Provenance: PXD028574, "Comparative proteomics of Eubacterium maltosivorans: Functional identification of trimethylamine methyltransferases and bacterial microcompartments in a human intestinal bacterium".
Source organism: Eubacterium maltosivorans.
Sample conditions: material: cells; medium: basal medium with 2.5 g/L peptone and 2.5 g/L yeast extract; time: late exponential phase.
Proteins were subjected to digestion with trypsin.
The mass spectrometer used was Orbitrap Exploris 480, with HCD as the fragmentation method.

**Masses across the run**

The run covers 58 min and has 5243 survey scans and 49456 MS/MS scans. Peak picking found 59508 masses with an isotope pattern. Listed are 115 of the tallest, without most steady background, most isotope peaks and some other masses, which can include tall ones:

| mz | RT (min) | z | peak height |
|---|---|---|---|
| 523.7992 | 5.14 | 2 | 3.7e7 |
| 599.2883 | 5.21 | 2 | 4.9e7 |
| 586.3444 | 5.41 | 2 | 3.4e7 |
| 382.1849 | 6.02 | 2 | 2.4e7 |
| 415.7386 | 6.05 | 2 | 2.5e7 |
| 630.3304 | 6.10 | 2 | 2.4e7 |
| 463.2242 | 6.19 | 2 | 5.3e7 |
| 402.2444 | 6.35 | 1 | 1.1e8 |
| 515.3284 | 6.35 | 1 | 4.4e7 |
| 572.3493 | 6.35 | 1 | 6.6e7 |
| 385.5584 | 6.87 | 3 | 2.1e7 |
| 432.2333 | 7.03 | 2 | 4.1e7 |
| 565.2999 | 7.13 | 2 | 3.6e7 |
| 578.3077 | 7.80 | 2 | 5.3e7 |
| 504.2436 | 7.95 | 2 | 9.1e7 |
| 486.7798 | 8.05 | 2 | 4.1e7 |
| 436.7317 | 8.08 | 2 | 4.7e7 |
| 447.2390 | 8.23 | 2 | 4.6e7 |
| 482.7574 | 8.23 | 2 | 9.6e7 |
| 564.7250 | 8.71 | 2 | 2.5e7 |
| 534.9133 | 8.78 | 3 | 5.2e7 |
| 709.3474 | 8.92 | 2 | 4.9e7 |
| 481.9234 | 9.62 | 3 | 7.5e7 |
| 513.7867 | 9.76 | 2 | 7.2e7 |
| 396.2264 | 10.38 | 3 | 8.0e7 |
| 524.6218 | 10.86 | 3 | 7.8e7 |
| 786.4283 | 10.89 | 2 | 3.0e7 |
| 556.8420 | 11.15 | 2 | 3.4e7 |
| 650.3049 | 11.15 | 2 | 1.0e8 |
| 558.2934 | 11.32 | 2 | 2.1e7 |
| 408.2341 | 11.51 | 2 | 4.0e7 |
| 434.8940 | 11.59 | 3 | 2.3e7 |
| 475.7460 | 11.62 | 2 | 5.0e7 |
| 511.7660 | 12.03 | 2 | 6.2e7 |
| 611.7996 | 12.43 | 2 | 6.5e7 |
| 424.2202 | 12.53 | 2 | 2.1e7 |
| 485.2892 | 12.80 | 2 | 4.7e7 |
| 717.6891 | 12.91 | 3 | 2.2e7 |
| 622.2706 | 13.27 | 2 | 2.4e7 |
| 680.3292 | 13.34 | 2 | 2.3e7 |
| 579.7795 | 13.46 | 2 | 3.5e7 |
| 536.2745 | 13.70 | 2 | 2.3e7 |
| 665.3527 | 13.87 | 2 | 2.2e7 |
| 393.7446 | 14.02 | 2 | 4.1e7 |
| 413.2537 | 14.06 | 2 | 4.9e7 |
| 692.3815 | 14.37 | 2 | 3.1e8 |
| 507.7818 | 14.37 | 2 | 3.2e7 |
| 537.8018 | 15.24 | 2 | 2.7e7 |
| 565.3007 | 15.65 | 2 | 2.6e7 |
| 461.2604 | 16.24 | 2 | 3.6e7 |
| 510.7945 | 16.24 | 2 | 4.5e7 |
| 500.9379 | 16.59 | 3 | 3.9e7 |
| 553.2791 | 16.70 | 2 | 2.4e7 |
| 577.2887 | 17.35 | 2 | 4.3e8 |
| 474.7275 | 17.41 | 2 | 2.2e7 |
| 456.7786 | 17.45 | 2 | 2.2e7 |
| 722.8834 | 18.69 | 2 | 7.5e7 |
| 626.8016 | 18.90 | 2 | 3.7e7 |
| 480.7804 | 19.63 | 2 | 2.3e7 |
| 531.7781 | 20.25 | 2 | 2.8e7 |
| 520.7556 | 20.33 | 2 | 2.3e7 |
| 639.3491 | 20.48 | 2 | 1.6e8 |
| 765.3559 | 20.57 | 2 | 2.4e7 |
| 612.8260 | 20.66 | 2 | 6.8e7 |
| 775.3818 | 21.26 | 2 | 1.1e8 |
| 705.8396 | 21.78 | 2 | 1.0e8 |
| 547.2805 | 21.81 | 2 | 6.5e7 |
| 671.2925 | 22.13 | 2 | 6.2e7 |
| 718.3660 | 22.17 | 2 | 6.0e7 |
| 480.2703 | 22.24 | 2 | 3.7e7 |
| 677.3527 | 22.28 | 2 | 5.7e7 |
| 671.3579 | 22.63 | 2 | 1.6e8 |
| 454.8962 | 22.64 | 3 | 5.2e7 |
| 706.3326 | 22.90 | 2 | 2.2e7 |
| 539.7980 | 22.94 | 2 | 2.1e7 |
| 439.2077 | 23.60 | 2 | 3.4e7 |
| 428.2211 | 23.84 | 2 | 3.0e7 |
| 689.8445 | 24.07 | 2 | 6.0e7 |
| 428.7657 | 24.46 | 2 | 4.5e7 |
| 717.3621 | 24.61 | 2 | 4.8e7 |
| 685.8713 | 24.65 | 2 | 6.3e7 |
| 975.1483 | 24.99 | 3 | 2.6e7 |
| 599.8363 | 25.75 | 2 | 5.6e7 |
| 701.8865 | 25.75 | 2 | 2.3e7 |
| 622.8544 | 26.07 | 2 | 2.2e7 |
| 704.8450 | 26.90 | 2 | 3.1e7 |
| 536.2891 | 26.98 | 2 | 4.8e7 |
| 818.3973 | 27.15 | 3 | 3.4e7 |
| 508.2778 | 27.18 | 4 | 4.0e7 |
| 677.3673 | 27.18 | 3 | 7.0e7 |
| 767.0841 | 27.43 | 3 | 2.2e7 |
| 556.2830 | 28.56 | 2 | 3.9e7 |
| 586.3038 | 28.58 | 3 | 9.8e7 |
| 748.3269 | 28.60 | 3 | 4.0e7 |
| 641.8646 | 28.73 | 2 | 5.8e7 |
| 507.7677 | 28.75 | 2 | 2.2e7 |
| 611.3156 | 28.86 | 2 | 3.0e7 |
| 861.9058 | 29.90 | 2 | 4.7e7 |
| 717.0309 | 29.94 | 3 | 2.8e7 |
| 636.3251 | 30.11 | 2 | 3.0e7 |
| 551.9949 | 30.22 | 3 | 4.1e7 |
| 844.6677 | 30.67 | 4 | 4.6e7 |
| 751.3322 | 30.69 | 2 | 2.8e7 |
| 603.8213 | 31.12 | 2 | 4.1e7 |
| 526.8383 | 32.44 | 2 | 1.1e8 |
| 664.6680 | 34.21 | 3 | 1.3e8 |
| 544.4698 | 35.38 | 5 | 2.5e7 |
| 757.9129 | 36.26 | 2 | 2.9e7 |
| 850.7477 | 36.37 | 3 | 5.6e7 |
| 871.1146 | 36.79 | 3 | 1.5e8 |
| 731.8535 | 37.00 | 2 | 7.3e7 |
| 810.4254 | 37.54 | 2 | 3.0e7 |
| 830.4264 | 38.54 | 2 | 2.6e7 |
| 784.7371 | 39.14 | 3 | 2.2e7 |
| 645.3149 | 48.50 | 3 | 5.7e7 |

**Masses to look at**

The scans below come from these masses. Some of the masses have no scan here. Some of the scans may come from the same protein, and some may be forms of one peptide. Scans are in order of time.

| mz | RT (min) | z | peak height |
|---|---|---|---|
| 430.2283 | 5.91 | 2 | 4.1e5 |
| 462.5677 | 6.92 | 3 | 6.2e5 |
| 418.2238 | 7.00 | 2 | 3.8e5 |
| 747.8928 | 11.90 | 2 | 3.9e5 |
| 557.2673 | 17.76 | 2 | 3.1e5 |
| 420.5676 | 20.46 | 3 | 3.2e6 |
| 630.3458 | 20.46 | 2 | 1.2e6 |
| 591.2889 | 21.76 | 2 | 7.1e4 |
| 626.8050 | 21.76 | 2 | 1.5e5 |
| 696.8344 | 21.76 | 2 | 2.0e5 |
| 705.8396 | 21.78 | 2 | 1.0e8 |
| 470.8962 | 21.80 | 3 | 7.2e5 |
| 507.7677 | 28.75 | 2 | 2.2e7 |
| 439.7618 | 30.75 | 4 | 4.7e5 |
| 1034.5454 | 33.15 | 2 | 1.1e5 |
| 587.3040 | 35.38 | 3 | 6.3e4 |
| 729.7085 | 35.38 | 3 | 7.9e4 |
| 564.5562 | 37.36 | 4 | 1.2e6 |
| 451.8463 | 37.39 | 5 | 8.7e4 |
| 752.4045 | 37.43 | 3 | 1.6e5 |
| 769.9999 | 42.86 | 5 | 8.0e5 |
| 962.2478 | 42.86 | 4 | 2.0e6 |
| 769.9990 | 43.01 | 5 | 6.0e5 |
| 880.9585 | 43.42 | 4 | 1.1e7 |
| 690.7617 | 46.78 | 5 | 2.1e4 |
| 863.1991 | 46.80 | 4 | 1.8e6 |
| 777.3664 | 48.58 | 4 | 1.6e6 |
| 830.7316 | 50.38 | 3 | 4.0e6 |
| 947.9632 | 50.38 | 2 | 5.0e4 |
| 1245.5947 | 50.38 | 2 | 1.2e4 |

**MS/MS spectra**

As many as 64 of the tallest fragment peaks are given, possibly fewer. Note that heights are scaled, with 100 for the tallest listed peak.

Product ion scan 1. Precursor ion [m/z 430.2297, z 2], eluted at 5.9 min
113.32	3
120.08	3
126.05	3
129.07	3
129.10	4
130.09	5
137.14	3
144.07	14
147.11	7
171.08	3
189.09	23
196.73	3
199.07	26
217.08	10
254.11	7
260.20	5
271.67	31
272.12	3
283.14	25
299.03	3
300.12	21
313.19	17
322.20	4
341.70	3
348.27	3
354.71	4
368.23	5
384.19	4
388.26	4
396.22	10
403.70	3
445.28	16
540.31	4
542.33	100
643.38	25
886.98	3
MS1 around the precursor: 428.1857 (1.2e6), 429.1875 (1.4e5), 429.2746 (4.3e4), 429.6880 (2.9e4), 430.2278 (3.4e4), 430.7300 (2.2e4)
Interpreted peaks:
| m/z | ion |
|---|---|
| 129.10 | y1-H2O |
| 130.09 | y1-NH3 |
| 147.11 | y1 |
| 189.09 | a2 |
| 199.07 | b2-H2O |
| 217.08 | b2 |
| 260.20 | y2 |
| 271.67 | y5²⁺ |
| 283.14 | internal PGQ |
| 300.12 | b3-H2O |
| 313.19 | y6-H2O²⁺ |
| 322.20 | y6²⁺ |
| 384.19 | internal TPGQ |
| 388.26 | y3 |
| 396.22 | internal PGQI |
| 445.28 | y4 |
| 542.33 | y5 |
| 643.38 | y6 |
Best hit: DTTPGQIK
How sure: very high
Source protein: Pyruvate:ferredoxin oxidoreductase (nifJ, A0A4P9C5U9)

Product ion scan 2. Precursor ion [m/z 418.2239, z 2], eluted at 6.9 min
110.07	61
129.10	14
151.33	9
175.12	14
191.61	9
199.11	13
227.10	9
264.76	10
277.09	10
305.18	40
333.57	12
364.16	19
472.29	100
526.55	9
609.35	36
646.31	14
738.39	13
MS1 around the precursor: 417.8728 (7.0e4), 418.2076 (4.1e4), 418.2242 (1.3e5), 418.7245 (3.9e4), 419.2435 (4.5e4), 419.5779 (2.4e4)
Interpreted peaks:
| m/z | ion |
|---|---|
| 110.07 | Imm-H |
| 175.12 | y1 |
| 199.11 | a2 |
| 227.10 | b2 |
| 305.18 | y5²⁺ |
| 364.16 | b3 |
| 472.29 | y4 |
| 609.35 | y5 |
| 738.39 | y6 |
Best hit: PEHPVTR
How sure: very high
Source protein: Pyruvate:ferredoxin oxidoreductase (nifJ, A0A4P9C5U9)

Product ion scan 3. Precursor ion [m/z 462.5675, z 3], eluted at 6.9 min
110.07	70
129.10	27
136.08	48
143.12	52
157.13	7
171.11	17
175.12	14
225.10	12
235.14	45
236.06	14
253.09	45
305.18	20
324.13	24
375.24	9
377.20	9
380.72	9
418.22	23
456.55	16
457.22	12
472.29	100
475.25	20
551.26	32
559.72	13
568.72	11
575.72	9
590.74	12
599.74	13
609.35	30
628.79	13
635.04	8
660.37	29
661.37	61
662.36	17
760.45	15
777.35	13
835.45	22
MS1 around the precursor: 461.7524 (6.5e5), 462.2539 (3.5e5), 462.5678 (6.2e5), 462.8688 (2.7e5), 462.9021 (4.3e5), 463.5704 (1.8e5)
Compared with scan 2, this peptide measures about 550.25 Da heavier. Shared peaks include that scan's y1, y4, y5 and y5²⁺. Moved by the same mass: scan 2's b2 to 777.35 (b7 here).
Interpreted peaks:
| m/z | ion |
|---|---|
| 110.07 | Imm-H |
| 175.12 | y1 |
| 225.10 | a2 |
| 253.09 | b2 |
| 305.18 | y5²⁺ |
| 324.13 | b3 |
| 375.24 | y3 |
| 418.22 | y7²⁺ |
| 472.29 | y4 |
| 475.25 | y8²⁺ |
| 551.26 | b5 |
| 609.35 | y5 |
| 777.35 | b7 |
| 835.45 | y7 |
Best hit: DHALNPEHPVTR
How sure: very high
Source protein: Pyruvate:ferredoxin oxidoreductase (nifJ, A0A4P9C5U9)

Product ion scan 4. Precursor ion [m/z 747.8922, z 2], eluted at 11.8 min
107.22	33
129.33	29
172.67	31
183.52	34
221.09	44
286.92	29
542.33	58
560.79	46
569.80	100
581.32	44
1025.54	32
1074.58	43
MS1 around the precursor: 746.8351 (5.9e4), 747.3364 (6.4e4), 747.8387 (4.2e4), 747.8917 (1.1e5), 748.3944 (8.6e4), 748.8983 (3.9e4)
Interpreted peaks:
| m/z | ion |
|---|---|
| 221.09 | b2 |
| 542.33 | y5 |
| 581.32 | y11²⁺ |
| 1074.58 | y10 |
Best hit: YGLSSKDTTPGQIK
How sure: high
Source protein: Pyruvate:ferredoxin oxidoreductase (nifJ, A0A4P9C5U9)

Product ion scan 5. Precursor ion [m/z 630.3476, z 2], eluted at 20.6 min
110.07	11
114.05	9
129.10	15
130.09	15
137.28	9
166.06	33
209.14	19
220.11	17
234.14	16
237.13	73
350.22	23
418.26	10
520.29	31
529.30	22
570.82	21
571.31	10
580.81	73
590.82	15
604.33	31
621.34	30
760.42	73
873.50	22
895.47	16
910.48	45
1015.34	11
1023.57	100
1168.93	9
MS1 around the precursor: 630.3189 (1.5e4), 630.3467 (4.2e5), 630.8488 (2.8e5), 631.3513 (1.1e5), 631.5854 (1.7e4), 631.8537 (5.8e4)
Interpreted peaks:
| m/z | ion |
|---|---|
| 110.07 | Imm-H |
| 129.10 | y1-H2O |
| 130.09 | y1-NH3 |
| 209.14 | a2 |
| 237.13 | b2 |
| 350.22 | b3 |
| 580.81 | y9²⁺ |
| 621.34 | prec-H2O²⁺ |
| 910.48 | y7 |
| 1023.57 | y8 |
Best hit: VHLFRPFSEK
How sure: high
Source protein: Pyruvate:ferredoxin oxidoreductase (nifJ, A0A4P9C5U9)

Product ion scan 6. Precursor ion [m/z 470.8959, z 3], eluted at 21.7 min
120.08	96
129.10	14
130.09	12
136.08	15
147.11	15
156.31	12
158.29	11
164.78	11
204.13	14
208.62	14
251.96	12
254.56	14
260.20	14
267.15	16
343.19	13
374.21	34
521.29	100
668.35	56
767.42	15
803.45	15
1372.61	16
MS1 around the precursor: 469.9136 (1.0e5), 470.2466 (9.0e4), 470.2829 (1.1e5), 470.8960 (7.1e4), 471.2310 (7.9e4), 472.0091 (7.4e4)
Interpreted peaks:
| m/z | ion |
|---|---|
| 120.08 | Imm-F |
| 374.21 | y3 |
| 521.29 | y4 |
| 668.35 | y5 |
| 767.42 | y6 |
Best hit: GTAQNGDVFFQAR
How sure: high
Source protein: Pyruvate:ferredoxin oxidoreductase (nifJ, A0A4P9C5U9)

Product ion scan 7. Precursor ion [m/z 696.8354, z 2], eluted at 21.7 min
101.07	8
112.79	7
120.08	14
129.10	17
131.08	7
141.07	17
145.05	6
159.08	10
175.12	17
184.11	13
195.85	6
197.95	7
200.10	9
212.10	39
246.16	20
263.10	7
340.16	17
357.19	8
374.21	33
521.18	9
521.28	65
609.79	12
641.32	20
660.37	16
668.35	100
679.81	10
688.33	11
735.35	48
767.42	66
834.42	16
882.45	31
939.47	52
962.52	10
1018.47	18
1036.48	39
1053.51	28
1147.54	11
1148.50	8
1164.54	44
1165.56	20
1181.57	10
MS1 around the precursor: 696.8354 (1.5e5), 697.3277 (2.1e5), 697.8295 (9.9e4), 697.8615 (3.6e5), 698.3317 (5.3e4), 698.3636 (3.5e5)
Relative to scan 6, the neutral mass is about 18.01 Da lighter. The peaks in common include scan 6's y3, y4, y5 and y6.
Interpreted peaks:
| m/z | ion |
|---|---|
| 101.07 | Imm-Q |
| 120.08 | Imm-F |
| 141.07 | b2 |
| 175.12 | y1 |
| 184.11 | a3 |
| 200.10 | internal AQ |
| 212.10 | b3 |
| 246.16 | y2 |
| 340.16 | b4 |
| 357.19 | y3-NH3 |
| 374.21 | y3 |
| 521.28 | y4 |
| 668.35 | y5 |
| 688.33 | prec-NH3²⁺ |
| 767.42 | y6 |
| 882.45 | y7 |
| 939.47 | y8 |
| 1036.48 | y9-NH3 |
| 1053.51 | y9 |
| 1164.54 | y10-NH3 |
| 1181.57 | y10 |
Best hit: GT[-18.0106]AQNGDVFFQAR
How sure: moderate
Source protein: Pyruvate:ferredoxin oxidoreductase (nifJ, A0A4P9C5U9), if the peptide is right

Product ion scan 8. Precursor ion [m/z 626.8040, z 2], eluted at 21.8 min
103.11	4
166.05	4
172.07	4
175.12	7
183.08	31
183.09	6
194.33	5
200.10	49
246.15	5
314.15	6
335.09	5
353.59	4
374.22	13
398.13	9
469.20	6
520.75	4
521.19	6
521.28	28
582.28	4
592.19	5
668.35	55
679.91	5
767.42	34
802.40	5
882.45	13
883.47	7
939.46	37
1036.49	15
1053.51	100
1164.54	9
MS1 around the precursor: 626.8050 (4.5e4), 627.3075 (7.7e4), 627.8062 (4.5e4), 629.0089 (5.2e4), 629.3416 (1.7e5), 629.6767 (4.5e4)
Compared with scan 6, the neutral mass is about 158.07 Da lighter. Recurring here: that scan's y3, y4, y5 and y6.
Interpreted peaks:
| m/z | ion |
|---|---|
| 172.07 | internal NG |
| 175.12 | y1 |
| 183.08 | b2-NH3 |
| 200.10 | b2 |
| 246.15 | y2 |
| 314.15 | b3 |
| 374.22 | y3 |
| 521.28 | y4 |
| 582.28 | y10-H2O²⁺ |
| 668.35 | y5 |
| 767.42 | y6 |
| 882.45 | y7 |
| 939.46 | y8 |
| 1036.49 | y9-NH3 |
| 1053.51 | y9 |
| 1164.54 | y10-NH3 |
Best hit: AQNGDVFFQAR
How sure: very high
Source protein: Pyruvate:ferredoxin oxidoreductase (nifJ, A0A4P9C5U9)

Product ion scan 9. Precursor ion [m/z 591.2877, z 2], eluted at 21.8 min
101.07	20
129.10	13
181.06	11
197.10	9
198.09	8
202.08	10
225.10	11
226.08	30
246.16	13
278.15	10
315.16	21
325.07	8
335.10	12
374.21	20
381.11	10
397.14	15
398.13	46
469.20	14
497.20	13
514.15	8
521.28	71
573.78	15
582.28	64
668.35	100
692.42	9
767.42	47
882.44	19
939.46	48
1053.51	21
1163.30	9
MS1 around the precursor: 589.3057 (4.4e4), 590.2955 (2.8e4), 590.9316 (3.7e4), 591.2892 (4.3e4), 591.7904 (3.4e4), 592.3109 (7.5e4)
Compared with scan 8, this peptide measures about 71.03 Da lighter. The two peak together, so the shorter may have broken off the longer in the ion source. Shared peaks include that scan's y2, y3, y4, y5, y6, y7, y8 and y9.
Interpreted peaks:
| m/z | ion |
|---|---|
| 101.07 | a1 |
| 225.10 | b2-H2O |
| 226.08 | b2-NH3 |
| 246.16 | y2 |
| 374.21 | y3 |
| 397.14 | b4-H2O |
| 398.13 | b4-NH3 |
| 497.20 | b5-NH3 |
| 521.28 | y4 |
| 582.28 | prec-H2O²⁺ |
| 668.35 | y5 |
| 767.42 | y6 |
| 882.44 | y7 |
| 939.46 | y8 |
| 1053.51 | y9 |
Best hit: QNGDVFFQAR
How sure: very high
Source protein: Pyruvate:ferredoxin oxidoreductase (nifJ, A0A4P9C5U9)

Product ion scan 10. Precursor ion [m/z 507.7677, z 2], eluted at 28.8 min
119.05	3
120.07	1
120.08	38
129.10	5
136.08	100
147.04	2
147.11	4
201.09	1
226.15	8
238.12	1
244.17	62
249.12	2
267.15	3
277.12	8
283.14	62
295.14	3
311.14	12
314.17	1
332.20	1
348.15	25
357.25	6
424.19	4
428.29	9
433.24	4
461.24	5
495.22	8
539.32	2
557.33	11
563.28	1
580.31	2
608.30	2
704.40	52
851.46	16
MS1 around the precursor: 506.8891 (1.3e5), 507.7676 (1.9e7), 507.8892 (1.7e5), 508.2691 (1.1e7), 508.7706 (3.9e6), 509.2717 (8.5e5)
Interpreted peaks:
| m/z | ion |
|---|---|
| 120.08 | Imm-F |
| 129.10 | y1-H2O |
| 136.08 | Imm-Y |
| 147.11 | y1 |
| 201.09 | internal EA |
| 226.15 | y2-H2O |
| 244.17 | y2 |
| 249.12 | internal FE-CO |
| 267.15 | internal FF-CO |
| 277.12 | internal FE |
| 283.14 | a2 |
| 295.14 | internal FF |
| 311.14 | b2 |
| 314.17 | internal EAL |
| 348.15 | internal FEA |
| 357.25 | y3 |
| 424.19 | internal FFE |
| 428.29 | y4 |
| 461.24 | internal FEAL |
| 495.22 | internal FFEA |
| 539.32 | y5-H2O |
| 557.33 | y5 |
| 704.40 | y6 |
| 851.46 | y7 |
Best hit: YFFEALPK
How sure: very high
Source protein: Pyruvate:ferredoxin oxidoreductase (nifJ, A0A4P9C5U9)

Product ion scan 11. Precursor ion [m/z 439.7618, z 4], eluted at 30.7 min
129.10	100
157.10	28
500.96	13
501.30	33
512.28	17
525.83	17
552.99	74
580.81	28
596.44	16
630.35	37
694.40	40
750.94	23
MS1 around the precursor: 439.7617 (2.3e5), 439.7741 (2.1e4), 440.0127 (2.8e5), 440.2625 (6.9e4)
Interpreted peaks:
| m/z | ion |
|---|---|
| 129.10 | a2 |
| 157.10 | b2 |
| 500.96 | y12³⁺ |
| 512.28 | y8²⁺ |
| 552.99 | y14³⁺ |
| 580.81 | y9²⁺ |
| 630.35 | y10²⁺ |
| 694.40 | y11²⁺ |
| 750.94 | y12²⁺ |
Best hit: VGVLKVHLFRPFSEK
How sure: very high
Source protein: Pyruvate:ferredoxin oxidoreductase (nifJ, A0A4P9C5U9)

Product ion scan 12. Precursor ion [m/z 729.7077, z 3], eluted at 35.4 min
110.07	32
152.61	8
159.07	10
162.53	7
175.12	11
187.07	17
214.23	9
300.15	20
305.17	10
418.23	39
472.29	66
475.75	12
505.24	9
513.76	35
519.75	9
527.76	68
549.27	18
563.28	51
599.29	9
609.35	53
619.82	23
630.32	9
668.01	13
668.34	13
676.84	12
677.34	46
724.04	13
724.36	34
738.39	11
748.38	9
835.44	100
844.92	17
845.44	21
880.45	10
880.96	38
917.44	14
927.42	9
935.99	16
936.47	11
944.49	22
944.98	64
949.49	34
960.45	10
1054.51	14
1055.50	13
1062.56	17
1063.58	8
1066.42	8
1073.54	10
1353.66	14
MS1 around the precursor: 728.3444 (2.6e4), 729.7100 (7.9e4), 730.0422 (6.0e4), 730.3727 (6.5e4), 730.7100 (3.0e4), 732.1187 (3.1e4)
Relative to scan 3, this peptide measures about 801.42 Da heavier. Recurring here: scan 3's y1, y4, y5, y5²⁺, y7 and y7²⁺. Shifted by that mass: that scan's b2 to 1054.51 (b9 here).
Interpreted peaks:
| m/z | ion |
|---|---|
| 110.07 | Imm-H |
| 159.07 | a2 |
| 175.12 | y1 |
| 187.07 | b2 |
| 300.15 | b3 |
| 305.17 | y5²⁺ |
| 418.23 | y7²⁺ |
| 472.29 | y4 |
| 527.76 | b9²⁺ |
| 563.28 | b10²⁺ |
| 609.35 | y5 |
| 619.82 | b11²⁺ |
| 668.34 | b12-NH3²⁺ |
| 676.84 | b12²⁺ |
| 724.04 | prec-NH3³⁺ |
| 738.39 | y6 |
| 835.44 | y7 |
| 844.92 | y14²⁺ |
| 880.45 | y15²⁺ |
| 917.44 | b8 |
| 944.49 | y16²⁺ |
| 949.49 | y8 |
| 1054.51 | b9 |
| 1062.56 | y9 |
Best hit: DAIQAFRDHALNPEHPVTR
How sure: very high
Source protein: Pyruvate:ferredoxin oxidoreductase (nifJ, A0A4P9C5U9)

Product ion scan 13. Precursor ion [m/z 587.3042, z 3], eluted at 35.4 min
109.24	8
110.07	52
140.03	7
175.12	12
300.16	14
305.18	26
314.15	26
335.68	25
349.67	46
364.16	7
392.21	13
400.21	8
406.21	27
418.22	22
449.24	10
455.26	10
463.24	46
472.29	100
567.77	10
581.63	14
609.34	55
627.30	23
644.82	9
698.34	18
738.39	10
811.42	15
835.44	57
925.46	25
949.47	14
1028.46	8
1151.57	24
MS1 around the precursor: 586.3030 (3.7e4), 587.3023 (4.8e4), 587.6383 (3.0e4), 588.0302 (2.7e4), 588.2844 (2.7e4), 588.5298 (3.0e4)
Against scan 3, this peptide measures about 374.21 Da heavier. The peaks in common include that scan's y1, y4, y5, y5²⁺, y7 and y7²⁺. Shifted by that mass: scan 3's b2 to 627.30 (b5 here), b3 to 698.34 (b6 here), b5 to 925.46 (b8 here), b7 to 1151.57 (b10 here).
Interpreted peaks:
| m/z | ion |
|---|---|
| 110.07 | Imm-H |
| 175.12 | y1 |
| 305.18 | y5²⁺ |
| 314.15 | b5²⁺ |
| 349.67 | b6²⁺ |
| 364.16 | internal PEH |
| 406.21 | b7²⁺ |
| 418.22 | y7²⁺ |
| 455.26 | y4-NH3 |
| 463.24 | b8²⁺ |
| 472.29 | y4 |
| 567.77 | b10-NH3²⁺ |
| 581.63 | prec-NH3³⁺ |
| 609.34 | y5 |
| 627.30 | b5 |
| 644.82 | b11²⁺ |
| 698.34 | b6 |
| 738.39 | y6 |
| 811.42 | b7 |
| 835.44 | y7 |
| 925.46 | b8 |
| 949.47 | y8 |
| 1151.57 | b10 |
Best hit: AFRDHALNPEHPVTR
How sure: very high
Source protein: Pyruvate:ferredoxin oxidoreductase (nifJ, A0A4P9C5U9)

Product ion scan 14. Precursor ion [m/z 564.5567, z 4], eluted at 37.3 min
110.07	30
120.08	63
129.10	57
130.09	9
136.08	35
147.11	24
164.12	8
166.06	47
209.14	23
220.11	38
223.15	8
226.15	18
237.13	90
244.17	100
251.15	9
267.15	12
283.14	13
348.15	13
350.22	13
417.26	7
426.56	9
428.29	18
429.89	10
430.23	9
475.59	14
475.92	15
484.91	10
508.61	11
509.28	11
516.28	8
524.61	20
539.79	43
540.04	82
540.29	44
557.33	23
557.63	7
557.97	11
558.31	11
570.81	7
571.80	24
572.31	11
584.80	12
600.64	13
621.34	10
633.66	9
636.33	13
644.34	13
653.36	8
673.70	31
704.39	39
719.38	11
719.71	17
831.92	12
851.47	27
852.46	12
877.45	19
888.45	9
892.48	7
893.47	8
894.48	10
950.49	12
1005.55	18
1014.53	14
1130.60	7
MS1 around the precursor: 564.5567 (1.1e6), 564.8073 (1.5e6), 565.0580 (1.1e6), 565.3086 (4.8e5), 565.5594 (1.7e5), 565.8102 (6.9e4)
Compared with scan 10, this peptide measures about 1240.68 Da heavier. The peaks in common include that scan's y1, y2, y4, y5, y6 and y7.
Interpreted peaks:
| m/z | ion |
|---|---|
| 110.07 | Imm-H |
| 120.08 | Imm-F |
| 129.10 | y1-H2O |
| 130.09 | y1-NH3 |
| 136.08 | Imm-Y |
| 147.11 | y1 |
| 209.14 | a2 |
| 223.15 | internal HL-CO |
| 226.15 | y2-H2O |
| 237.13 | b2 |
| 244.17 | y2 |
| 251.15 | internal HL |
| 348.15 | internal FEA |
| 350.22 | b3 |
| 417.26 | internal LFR |
| 428.29 | y4 |
| 539.79 | y17⁴⁺ |
| 540.04 | y17⁴⁺+i |
| 540.29 | y17⁴⁺+2i |
| 557.33 | y5 |
| 621.34 | b10²⁺ |
| 633.66 | b15³⁺ |
| 636.33 | y10²⁺ |
| 673.70 | y16³⁺ |
| 704.39 | y6 |
| 719.38 | y17³⁺ |
| 719.71 | y17³⁺+i |
| 851.47 | y7 |
| 1014.53 | y8 |
Best hit: VHLFRPFSEKYFFEALPK
How sure: very high
Source protein: Pyruvate:ferredoxin oxidoreductase (nifJ, A0A4P9C5U9)

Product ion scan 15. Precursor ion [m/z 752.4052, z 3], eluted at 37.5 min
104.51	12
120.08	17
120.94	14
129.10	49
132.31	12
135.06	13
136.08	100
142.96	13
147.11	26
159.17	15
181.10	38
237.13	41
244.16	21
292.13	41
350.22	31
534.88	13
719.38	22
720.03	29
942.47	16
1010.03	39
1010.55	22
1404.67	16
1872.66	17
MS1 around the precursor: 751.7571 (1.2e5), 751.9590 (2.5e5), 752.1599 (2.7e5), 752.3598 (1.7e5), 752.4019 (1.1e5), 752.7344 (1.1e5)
The same neutral mass as scan 14, in a different charge state and at about the same time. Shared peaks include that scan's b2, b3, y1, y2 and y17³⁺.
Interpreted peaks:
| m/z | ion |
|---|---|
| 120.08 | Imm-F |
| 129.10 | y1-H2O |
| 136.08 | Imm-Y |
| 147.11 | y1 |
| 237.13 | b2 |
| 244.16 | y2 |
| 350.22 | b3 |
| 719.38 | y17³⁺ |
| 1010.03 | y16²⁺ |
Best hit: VHLFRPFSEKYFFEALPK
How sure: low
Source protein: Pyruvate:ferredoxin oxidoreductase (nifJ, A0A4P9C5U9), if the peptide is right

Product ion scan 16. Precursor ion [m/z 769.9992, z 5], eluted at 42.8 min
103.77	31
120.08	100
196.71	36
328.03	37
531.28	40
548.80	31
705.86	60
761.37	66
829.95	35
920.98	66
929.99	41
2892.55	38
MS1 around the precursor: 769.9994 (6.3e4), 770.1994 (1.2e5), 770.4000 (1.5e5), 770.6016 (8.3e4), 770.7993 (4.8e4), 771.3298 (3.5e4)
Interpreted peaks:
| m/z | ion |
|---|---|
| 120.08 | Imm-F |
| 531.28 | y5 |
| 705.86 | y13²⁺ |
| 761.37 | y14-H2O²⁺ |
| 829.95 | b15²⁺ |
| 920.98 | y17²⁺ |
| 929.99 | b17²⁺ |
Best hit: LDTPKDKFTIGIVDDVTFTSLEVTDNIHTVPEGTK
How sure: low
Source protein: Pyruvate:ferredoxin oxidoreductase (nifJ, A0A4P9C5U9), if the peptide is right

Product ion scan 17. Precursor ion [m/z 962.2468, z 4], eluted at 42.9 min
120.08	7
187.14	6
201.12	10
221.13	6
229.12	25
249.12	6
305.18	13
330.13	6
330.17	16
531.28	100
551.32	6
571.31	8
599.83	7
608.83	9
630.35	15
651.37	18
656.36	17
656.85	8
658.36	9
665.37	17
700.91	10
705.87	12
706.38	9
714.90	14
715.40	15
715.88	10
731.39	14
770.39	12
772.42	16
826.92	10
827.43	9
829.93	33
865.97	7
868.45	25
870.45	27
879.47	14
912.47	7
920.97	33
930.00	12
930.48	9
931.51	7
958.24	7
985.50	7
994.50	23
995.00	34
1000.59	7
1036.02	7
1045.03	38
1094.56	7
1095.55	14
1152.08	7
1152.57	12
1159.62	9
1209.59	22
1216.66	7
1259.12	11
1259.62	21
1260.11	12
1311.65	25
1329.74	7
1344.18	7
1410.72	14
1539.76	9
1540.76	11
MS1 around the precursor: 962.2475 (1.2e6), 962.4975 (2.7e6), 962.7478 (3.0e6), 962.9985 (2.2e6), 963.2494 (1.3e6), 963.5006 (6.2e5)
Interpreted peaks:
| m/z | ion |
|---|---|
| 120.08 | Imm-F |
| 201.12 | a2 |
| 221.13 | internal FT-CO |
| 229.12 | b2 |
| 249.12 | internal FT |
| 305.18 | y3 |
| 330.13 | internal VDD |
| 330.17 | b3 |
| 531.28 | y5 |
| 571.31 | b10-H2O²⁺ |
| 599.83 | b11-H2O²⁺ |
| 608.83 | b11²⁺ |
| 630.35 | y6 |
| 656.36 | b12-H2O²⁺ |
| 665.37 | b12²⁺ |
| 705.87 | y13²⁺ |
| 714.90 | b13²⁺ |
| 715.40 | b13²⁺+i |
| 731.39 | y7 |
| 770.39 | y14²⁺ |
| 772.42 | b14²⁺ |
| 826.92 | y15²⁺ |
| 829.93 | b15²⁺ |
| 868.45 | y8 |
| 870.45 | y16²⁺ |
| 879.47 | b16²⁺ |
| 920.97 | y17²⁺ |
| 930.00 | b17²⁺ |
| 985.50 | y18-H2O²⁺ |
| 994.50 | y18²⁺ |
| 995.00 | b18-NH3²⁺ |
| 1036.02 | y19-H2O²⁺ |
| 1045.03 | y19²⁺ |
| 1094.56 | y20²⁺ |
| 1152.08 | y21²⁺ |
| 1152.57 | y21²⁺+i |
| 1209.59 | y22²⁺ |
| 1216.66 | b11 |
| 1259.12 | y23²⁺ |
| 1259.62 | y23²⁺+i |
| 1311.65 | y12 |
| 1329.74 | b12 |
| 1344.18 | y25²⁺ |
| 1410.72 | y13 |
| 1539.76 | y14 |
| 1540.76 | y14+i |
Best hit: LDTPKDKFTIGIVDDVTFTSLEVTDNIHTVPEGTK
How sure: very high
Source protein: Pyruvate:ferredoxin oxidoreductase (nifJ, A0A4P9C5U9)

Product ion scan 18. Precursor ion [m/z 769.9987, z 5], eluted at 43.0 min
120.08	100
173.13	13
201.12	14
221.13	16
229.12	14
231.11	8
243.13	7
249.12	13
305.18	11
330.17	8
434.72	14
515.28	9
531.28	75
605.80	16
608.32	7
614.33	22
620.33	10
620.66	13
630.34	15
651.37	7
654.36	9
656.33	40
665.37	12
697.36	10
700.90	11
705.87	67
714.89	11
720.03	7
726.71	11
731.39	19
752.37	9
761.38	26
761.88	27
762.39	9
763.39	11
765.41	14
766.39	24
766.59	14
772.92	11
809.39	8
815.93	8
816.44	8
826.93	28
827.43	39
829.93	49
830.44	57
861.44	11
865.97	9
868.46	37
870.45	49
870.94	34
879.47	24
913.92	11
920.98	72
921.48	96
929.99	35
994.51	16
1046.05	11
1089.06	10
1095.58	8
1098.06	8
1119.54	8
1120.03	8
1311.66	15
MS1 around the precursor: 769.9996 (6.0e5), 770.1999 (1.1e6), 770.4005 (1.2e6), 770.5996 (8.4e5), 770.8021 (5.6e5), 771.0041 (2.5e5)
Same neutral mass as scan 17, in a different charge state and at about the same time. Recurring here: that scan's y7, y8, y12, y13²⁺, y15²⁺, y16²⁺, y17²⁺ and y18²⁺.
Interpreted peaks:
| m/z | ion |
|---|---|
| 120.08 | Imm-F |
| 201.12 | a2 |
| 221.13 | internal FT-CO |
| 229.12 | b2 |
| 231.11 | internal FT-H2O |
| 243.13 | internal LE |
| 249.12 | internal FT |
| 305.18 | y3 |
| 330.17 | b3 |
| 434.72 | y8²⁺ |
| 515.28 | b14³⁺ |
| 531.28 | y5 |
| 605.80 | y11²⁺ |
| 620.33 | b17³⁺ |
| 620.66 | b17³⁺+i |
| 630.34 | y6 |
| 656.33 | y12²⁺ |
| 665.37 | b12²⁺ |
| 697.36 | y13-NH3²⁺ |
| 705.87 | y13²⁺ |
| 731.39 | y7 |
| 761.38 | y14-H2O²⁺ |
| 761.88 | y14-NH3²⁺ |
| 766.39 | prec-H2O⁵⁺ |
| 766.59 | prec-NH3⁵⁺ |
| 826.93 | y15²⁺ |
| 827.43 | y15²⁺+i |
| 829.93 | b15²⁺ |
| 830.44 | b15²⁺+i |
| 861.44 | y16-H2O²⁺ |
| 868.46 | y8 |
| 870.45 | y16²⁺ |
| 870.94 | b16-NH3²⁺ |
| 879.47 | b16²⁺ |
| 920.98 | y17²⁺ |
| 921.48 | b17-NH3²⁺ |
| 929.99 | b17²⁺ |
| 994.51 | y18²⁺ |
| 1089.06 | b20-NH3²⁺ |
| 1095.58 | y10 |
| 1311.66 | y12 |
Best hit: LDTPKDKFTIGIVDDVTFTSLEVTDNIHTVPEGTK
How sure: very high
Source protein: Pyruvate:ferredoxin oxidoreductase (nifJ, A0A4P9C5U9)

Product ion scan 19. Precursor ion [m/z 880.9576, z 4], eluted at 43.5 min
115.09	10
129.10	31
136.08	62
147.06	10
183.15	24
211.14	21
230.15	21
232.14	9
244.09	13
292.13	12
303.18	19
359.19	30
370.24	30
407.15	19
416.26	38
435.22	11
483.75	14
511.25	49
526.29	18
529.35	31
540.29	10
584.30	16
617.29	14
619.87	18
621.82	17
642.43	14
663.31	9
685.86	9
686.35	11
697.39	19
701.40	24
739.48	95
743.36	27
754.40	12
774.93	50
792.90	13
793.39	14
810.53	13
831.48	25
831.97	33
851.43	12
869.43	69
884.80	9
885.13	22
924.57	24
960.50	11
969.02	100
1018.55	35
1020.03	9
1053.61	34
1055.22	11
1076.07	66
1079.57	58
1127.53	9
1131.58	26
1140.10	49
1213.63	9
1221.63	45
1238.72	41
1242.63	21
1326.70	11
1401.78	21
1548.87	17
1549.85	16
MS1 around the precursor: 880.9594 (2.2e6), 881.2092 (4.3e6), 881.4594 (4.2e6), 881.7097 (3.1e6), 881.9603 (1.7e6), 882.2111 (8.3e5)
Interpreted peaks:
| m/z | ion |
|---|---|
| 136.08 | Imm-Y |
| 183.15 | internal PL-CO |
| 211.14 | internal PL |
| 230.15 | b2 |
| 232.14 | y2 |
| 244.09 | internal QD |
| 292.13 | internal YQ |
| 303.18 | y3 |
| 359.19 | b3 |
| 370.24 | y7²⁺ |
| 407.15 | internal YQD |
| 416.26 | y4 |
| 435.22 | b9²⁺ |
| 483.75 | b10²⁺ |
| 511.25 | internal PGALGD |
| 529.35 | y5 |
| 540.29 | b11²⁺ |
| 584.30 | b6 |
| 617.29 | internal PLYQD |
| 619.87 | y12²⁺ |
| 621.82 | b12²⁺ |
| 642.43 | y6 |
| 685.86 | b13²⁺ |
| 697.39 | b7 |
| 701.40 | y13²⁺ |
| 739.48 | y7 |
| 743.36 | b14²⁺ |
| 754.40 | b8 |
| 774.93 | y14²⁺ |
| 792.90 | b15²⁺ |
| 793.39 | b15²⁺+i |
| 831.48 | y15²⁺ |
| 831.97 | y15²⁺+i |
| 851.43 | b9-H2O |
| 869.43 | b9 |
| 884.80 | y23³⁺ |
| 885.13 | y23³⁺+i |
| 924.57 | y9 |
| 960.50 | y17-NH3²⁺ |
| 969.02 | y17²⁺ |
| 1018.55 | y18²⁺ |
| 1053.61 | y10 |
| 1076.07 | y19²⁺ |
| 1079.57 | b11 |
| 1131.58 | y20-NH3²⁺ |
| 1140.10 | y20²⁺ |
| 1221.63 | y21²⁺ |
| 1238.72 | y12 |
| 1242.63 | b12 |
| 1326.70 | y23²⁺ |
| 1401.78 | y13 |
Best hit: TKEPGALGDPLYQDVC[+71.0371]TIFYGKENAPLIIAGR
How sure: moderate
Source protein: Pyruvate:ferredoxin oxidoreductase (nifJ, A0A4P9C5U9), if the peptide is right

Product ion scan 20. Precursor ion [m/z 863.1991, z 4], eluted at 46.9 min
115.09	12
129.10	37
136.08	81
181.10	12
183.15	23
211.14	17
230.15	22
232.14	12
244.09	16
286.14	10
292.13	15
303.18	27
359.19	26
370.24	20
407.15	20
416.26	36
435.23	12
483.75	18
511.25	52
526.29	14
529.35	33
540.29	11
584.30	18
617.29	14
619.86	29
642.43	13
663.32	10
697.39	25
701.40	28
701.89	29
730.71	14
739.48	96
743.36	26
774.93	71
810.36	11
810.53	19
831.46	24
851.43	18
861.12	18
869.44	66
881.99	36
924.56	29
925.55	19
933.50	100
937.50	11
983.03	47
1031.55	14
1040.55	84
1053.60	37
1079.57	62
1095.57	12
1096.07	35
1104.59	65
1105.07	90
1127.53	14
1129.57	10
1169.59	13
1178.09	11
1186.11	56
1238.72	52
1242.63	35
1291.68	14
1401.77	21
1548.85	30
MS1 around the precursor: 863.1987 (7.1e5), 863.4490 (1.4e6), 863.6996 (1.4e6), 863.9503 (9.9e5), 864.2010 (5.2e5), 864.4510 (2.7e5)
Interpreted peaks:
| m/z | ion |
|---|---|
| 136.08 | Imm-Y |
| 183.15 | internal PL-CO |
| 211.14 | internal PL |
| 230.15 | b2 |
| 232.14 | y2 |
| 244.09 | internal QD |
| 286.14 | internal LGD |
| 292.13 | internal YQ |
| 303.18 | y3 |
| 359.19 | b3 |
| 370.24 | y7²⁺ |
| 407.15 | internal YQD |
| 416.26 | y4 |
| 435.23 | b9²⁺ |
| 483.75 | b10²⁺ |
| 511.25 | internal PGALGD |
| 529.35 | y5 |
| 540.29 | b11²⁺ |
| 584.30 | b6 |
| 617.29 | internal PLYQD |
| 619.86 | y12²⁺ |
| 642.43 | y6 |
| 697.39 | b7 |
| 701.40 | y13²⁺ |
| 701.89 | y13²⁺+i |
| 739.48 | y7 |
| 743.36 | b14²⁺ |
| 774.93 | y14²⁺ |
| 810.53 | y8 |
| 831.46 | y15²⁺ |
| 851.43 | b9-H2O |
| 861.12 | y23³⁺ |
| 869.44 | b9 |
| 881.99 | y16²⁺ |
| 924.56 | y9 |
| 933.50 | y17²⁺ |
| 983.03 | y18²⁺ |
| 1031.55 | y19-H2O²⁺ |
| 1040.55 | y19²⁺ |
| 1053.60 | y10 |
| 1079.57 | b11 |
| 1095.57 | y20-H2O²⁺ |
| 1096.07 | y20-NH3²⁺ |
| 1104.59 | y20²⁺ |
| 1186.11 | y21²⁺ |
| 1238.72 | y12 |
| 1242.63 | b12 |
| 1401.77 | y13 |
| 1548.85 | y14 |
Best hit: TKEPGALGDPLYQDVCTIFYGKENAPLIIAGR
How sure: very high
Source protein: Pyruvate:ferredoxin oxidoreductase (nifJ, A0A4P9C5U9)

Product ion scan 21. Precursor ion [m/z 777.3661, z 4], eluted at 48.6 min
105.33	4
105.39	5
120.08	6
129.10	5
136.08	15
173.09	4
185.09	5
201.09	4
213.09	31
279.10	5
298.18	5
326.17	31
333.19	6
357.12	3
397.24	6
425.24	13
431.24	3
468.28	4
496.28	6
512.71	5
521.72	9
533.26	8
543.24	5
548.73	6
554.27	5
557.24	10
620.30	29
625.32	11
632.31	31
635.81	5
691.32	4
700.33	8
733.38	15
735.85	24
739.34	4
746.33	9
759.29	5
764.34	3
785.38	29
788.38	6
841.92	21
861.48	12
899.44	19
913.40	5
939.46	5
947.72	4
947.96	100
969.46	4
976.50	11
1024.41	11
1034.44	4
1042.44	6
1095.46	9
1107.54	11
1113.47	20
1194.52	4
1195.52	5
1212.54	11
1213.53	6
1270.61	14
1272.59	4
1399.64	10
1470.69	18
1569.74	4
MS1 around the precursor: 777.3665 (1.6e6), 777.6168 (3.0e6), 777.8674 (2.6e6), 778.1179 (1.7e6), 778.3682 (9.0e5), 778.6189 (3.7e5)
Interpreted peaks:
| m/z | ion |
|---|---|
| 120.08 | Imm-F |
| 136.08 | Imm-Y |
| 173.09 | a2 |
| 185.09 | internal PD-CO |
| 201.09 | b2 |
| 213.09 | internal PD |
| 279.10 | internal YD |
| 326.17 | y9³⁺ |
| 333.19 | y3 |
| 357.12 | b3-H2O |
| 425.24 | internal VPDI |
| 431.24 | y8²⁺ |
| 496.28 | internal PDIVA |
| 512.71 | b8-H2O²⁺ |
| 521.72 | b8²⁺ |
| 533.26 | y5 |
| 548.73 | b9-NH3²⁺ |
| 557.24 | b9²⁺ |
| 620.30 | y6 |
| 625.32 | internal PDIVAE |
| 632.31 | y17³⁺ |
| 635.81 | y11²⁺ |
| 691.32 | y12-H2O²⁺ |
| 700.33 | y12²⁺ |
| 733.38 | y7 |
| 735.85 | y13²⁺ |
| 746.33 | b6-H2O |
| 764.34 | b6 |
| 785.38 | y14²⁺ |
| 841.92 | y15²⁺ |
| 861.48 | y8 |
| 899.44 | y16²⁺ |
| 939.46 | y17-NH3²⁺ |
| 947.96 | y17²⁺ |
| 969.46 | y25³⁺ |
| 976.50 | y9 |
| 1024.41 | b8-H2O |
| 1042.44 | b8 |
| 1095.46 | b9-H2O |
| 1107.54 | y10 |
| 1113.47 | b9 |
| 1194.52 | b10-H2O |
| 1195.52 | b10-NH3 |
| 1212.54 | b10 |
| 1270.61 | y11 |
| 1399.64 | y12 |
| 1470.69 | y13 |
| 1569.74 | y14 |
Best hit: EAC[+71.0371]NKFYDAVPDIVAEYMDKISAETGR
How sure: moderate
Source protein: Pyruvate:ferredoxin oxidoreductase (nifJ, A0A4P9C5U9), if the peptide is right

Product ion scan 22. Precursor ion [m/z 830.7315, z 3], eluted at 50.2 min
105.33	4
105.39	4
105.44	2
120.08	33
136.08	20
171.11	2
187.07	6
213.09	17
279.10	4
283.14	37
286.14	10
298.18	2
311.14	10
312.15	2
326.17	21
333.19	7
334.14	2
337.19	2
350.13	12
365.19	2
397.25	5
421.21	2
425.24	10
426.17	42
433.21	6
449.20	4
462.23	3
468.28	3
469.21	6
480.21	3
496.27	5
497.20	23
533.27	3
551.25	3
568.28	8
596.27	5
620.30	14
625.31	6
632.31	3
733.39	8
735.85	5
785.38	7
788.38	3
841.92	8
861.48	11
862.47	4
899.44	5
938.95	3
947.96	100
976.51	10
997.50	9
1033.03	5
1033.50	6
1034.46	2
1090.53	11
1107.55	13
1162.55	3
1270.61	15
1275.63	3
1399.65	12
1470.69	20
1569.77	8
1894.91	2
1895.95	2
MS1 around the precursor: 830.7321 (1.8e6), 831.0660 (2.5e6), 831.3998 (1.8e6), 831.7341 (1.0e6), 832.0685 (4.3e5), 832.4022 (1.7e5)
Interpreted peaks:
| m/z | ion |
|---|---|
| 120.08 | Imm-F |
| 136.08 | Imm-Y |
| 171.11 | internal AV |
| 187.07 | internal DA |
| 213.09 | internal PD |
| 279.10 | internal YD |
| 283.14 | a2 |
| 286.14 | internal DAV |
| 311.14 | b2 |
| 326.17 | internal PDI |
| 333.19 | y3 |
| 350.13 | internal YDA |
| 425.24 | internal VPDI |
| 426.17 | b3 |
| 449.20 | internal YDAV |
| 462.23 | y4 |
| 469.21 | a4 |
| 496.27 | internal PDIVA |
| 497.20 | b4 |
| 533.27 | y5 |
| 568.28 | a5 |
| 596.27 | b5 |
| 620.30 | y6 |
| 733.39 | y7 |
| 735.85 | y13²⁺ |
| 785.38 | y14²⁺ |
| 841.92 | y15²⁺ |
| 861.48 | y8 |
| 899.44 | y16²⁺ |
| 938.95 | y17-H2O²⁺ |
| 947.96 | y17²⁺ |
| 976.51 | y9 |
| 997.50 | y18²⁺ |
| 1090.53 | y20²⁺ |
| 1107.55 | y10 |
| 1270.61 | y11 |
| 1399.65 | y12 |
| 1470.69 | y13 |
| 1569.77 | y14 |
| 1894.91 | y17 |
Best hit: FYDAVPDIVAEYMDKISAETGR
How sure: very high
Source protein: Pyruvate:ferredoxin oxidoreductase (nifJ, A0A4P9C5U9)

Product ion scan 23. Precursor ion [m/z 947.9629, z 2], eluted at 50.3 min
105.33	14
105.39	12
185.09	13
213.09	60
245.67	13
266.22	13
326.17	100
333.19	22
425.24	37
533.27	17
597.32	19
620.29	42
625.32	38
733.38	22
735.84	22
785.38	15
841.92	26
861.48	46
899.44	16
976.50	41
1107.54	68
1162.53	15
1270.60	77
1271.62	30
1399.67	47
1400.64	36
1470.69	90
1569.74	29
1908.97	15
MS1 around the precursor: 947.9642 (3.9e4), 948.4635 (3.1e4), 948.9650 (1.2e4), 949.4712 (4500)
Relative to scan 22, the neutral mass is about 595.26 Da lighter. The two peak together, so the shorter may have broken off the longer in the ion source. The peaks in common include that scan's y11, y12, y13, y13²⁺, y14, y14²⁺, y15²⁺ and y16²⁺.
Interpreted peaks:
| m/z | ion |
|---|---|
| 185.09 | a2 |
| 213.09 | b2 |
| 326.17 | b3 |
| 333.19 | y3 |
| 425.24 | b4 |
| 533.27 | y5 |
| 620.29 | y6 |
| 625.32 | b6 |
| 733.38 | y7 |
| 735.84 | y13²⁺ |
| 785.38 | y14²⁺ |
| 841.92 | y15²⁺ |
| 861.48 | y8 |
| 899.44 | y16²⁺ |
| 976.50 | y9 |
| 1107.54 | y10 |
| 1162.53 | b10 |
| 1270.60 | y11 |
| 1399.67 | y12 |
| 1470.69 | y13 |
| 1569.74 | y14 |
Best hit: PDIVAEYMDKISAETGR
How sure: very high
Source protein: Pyruvate:ferredoxin oxidoreductase (nifJ, A0A4P9C5U9)

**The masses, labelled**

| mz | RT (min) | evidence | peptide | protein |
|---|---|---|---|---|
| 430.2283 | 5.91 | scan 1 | DTTPGQIK | nifJ |
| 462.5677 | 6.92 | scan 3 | DHALNPEHPVTR | nifJ |
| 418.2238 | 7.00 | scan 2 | PEHPVTR | nifJ |
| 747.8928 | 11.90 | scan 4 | YGLSSKDTTPGQIK | nifJ |
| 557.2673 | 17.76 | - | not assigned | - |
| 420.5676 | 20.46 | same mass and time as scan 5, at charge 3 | VHLFRPFSEK | nifJ |
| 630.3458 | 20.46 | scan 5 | VHLFRPFSEK | nifJ |
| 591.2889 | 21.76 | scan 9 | QNGDVFFQAR | nifJ |
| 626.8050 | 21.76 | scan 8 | AQNGDVFFQAR | nifJ |
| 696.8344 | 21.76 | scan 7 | GT[-18.0106]AQNGDVFFQAR (uncertain) | nifJ, if the peptide is right |
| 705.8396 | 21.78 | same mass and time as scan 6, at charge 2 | GTAQNGDVFFQAR | nifJ |
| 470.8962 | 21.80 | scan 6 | GTAQNGDVFFQAR | nifJ |
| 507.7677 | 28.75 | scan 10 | YFFEALPK | nifJ |
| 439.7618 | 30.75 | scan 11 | VGVLKVHLFRPFSEK | nifJ |
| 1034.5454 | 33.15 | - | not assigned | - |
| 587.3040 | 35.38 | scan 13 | AFRDHALNPEHPVTR | nifJ |
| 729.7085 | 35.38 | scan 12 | DAIQAFRDHALNPEHPVTR | nifJ |
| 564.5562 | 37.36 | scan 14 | VHLFRPFSEKYFFEALPK | nifJ |
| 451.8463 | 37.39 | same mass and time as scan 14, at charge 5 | VHLFRPFSEKYFFEALPK | nifJ |
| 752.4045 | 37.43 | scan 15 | VHLFRPFSEKYFFEALPK (uncertain) | nifJ, if the peptide is right |
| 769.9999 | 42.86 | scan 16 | LDTPKDKFTIGIVDDVTFTSLEVTDNIHTVPEGTK (uncertain) | nifJ, if the peptide is right |
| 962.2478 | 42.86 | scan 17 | LDTPKDKFTIGIVDDVTFTSLEVTDNIHTVPEGTK | nifJ |
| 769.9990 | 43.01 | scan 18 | LDTPKDKFTIGIVDDVTFTSLEVTDNIHTVPEGTK | nifJ |
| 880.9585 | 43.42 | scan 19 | TKEPGALGDPLYQDVC[+71.0371]TIFYGKENAPLIIAGR (uncertain) | nifJ, if the peptide is right |
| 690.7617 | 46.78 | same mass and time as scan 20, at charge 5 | TKEPGALGDPLYQDVCTIFYGKENAPLIIAGR | nifJ |
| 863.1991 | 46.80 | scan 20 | TKEPGALGDPLYQDVCTIFYGKENAPLIIAGR | nifJ |
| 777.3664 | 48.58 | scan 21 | EAC[+71.0371]NKFYDAVPDIVAEYMDKISAETGR (uncertain) | nifJ, if the peptide is right |
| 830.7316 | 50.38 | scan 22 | FYDAVPDIVAEYMDKISAETGR | nifJ |
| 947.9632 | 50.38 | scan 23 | PDIVAEYMDKISAETGR | nifJ |
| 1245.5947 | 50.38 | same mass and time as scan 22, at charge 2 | FYDAVPDIVAEYMDKISAETGR | nifJ |

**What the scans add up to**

- Scans 1, 2, 3, 4, 5, 6, 8, 9, 10, 11, 12, 13, 14, 17, 18, 20, 22 and 23: 17 peptides of Pyruvate:ferredoxin oxidoreductase (nifJ, A0A4P9C5U9). These scans cover residues 198-229, 235-256, 297-319, 330-375 and 383-417 of its 1178 residues. Scans 7, 15, 16, 19 and 21 may belong here too.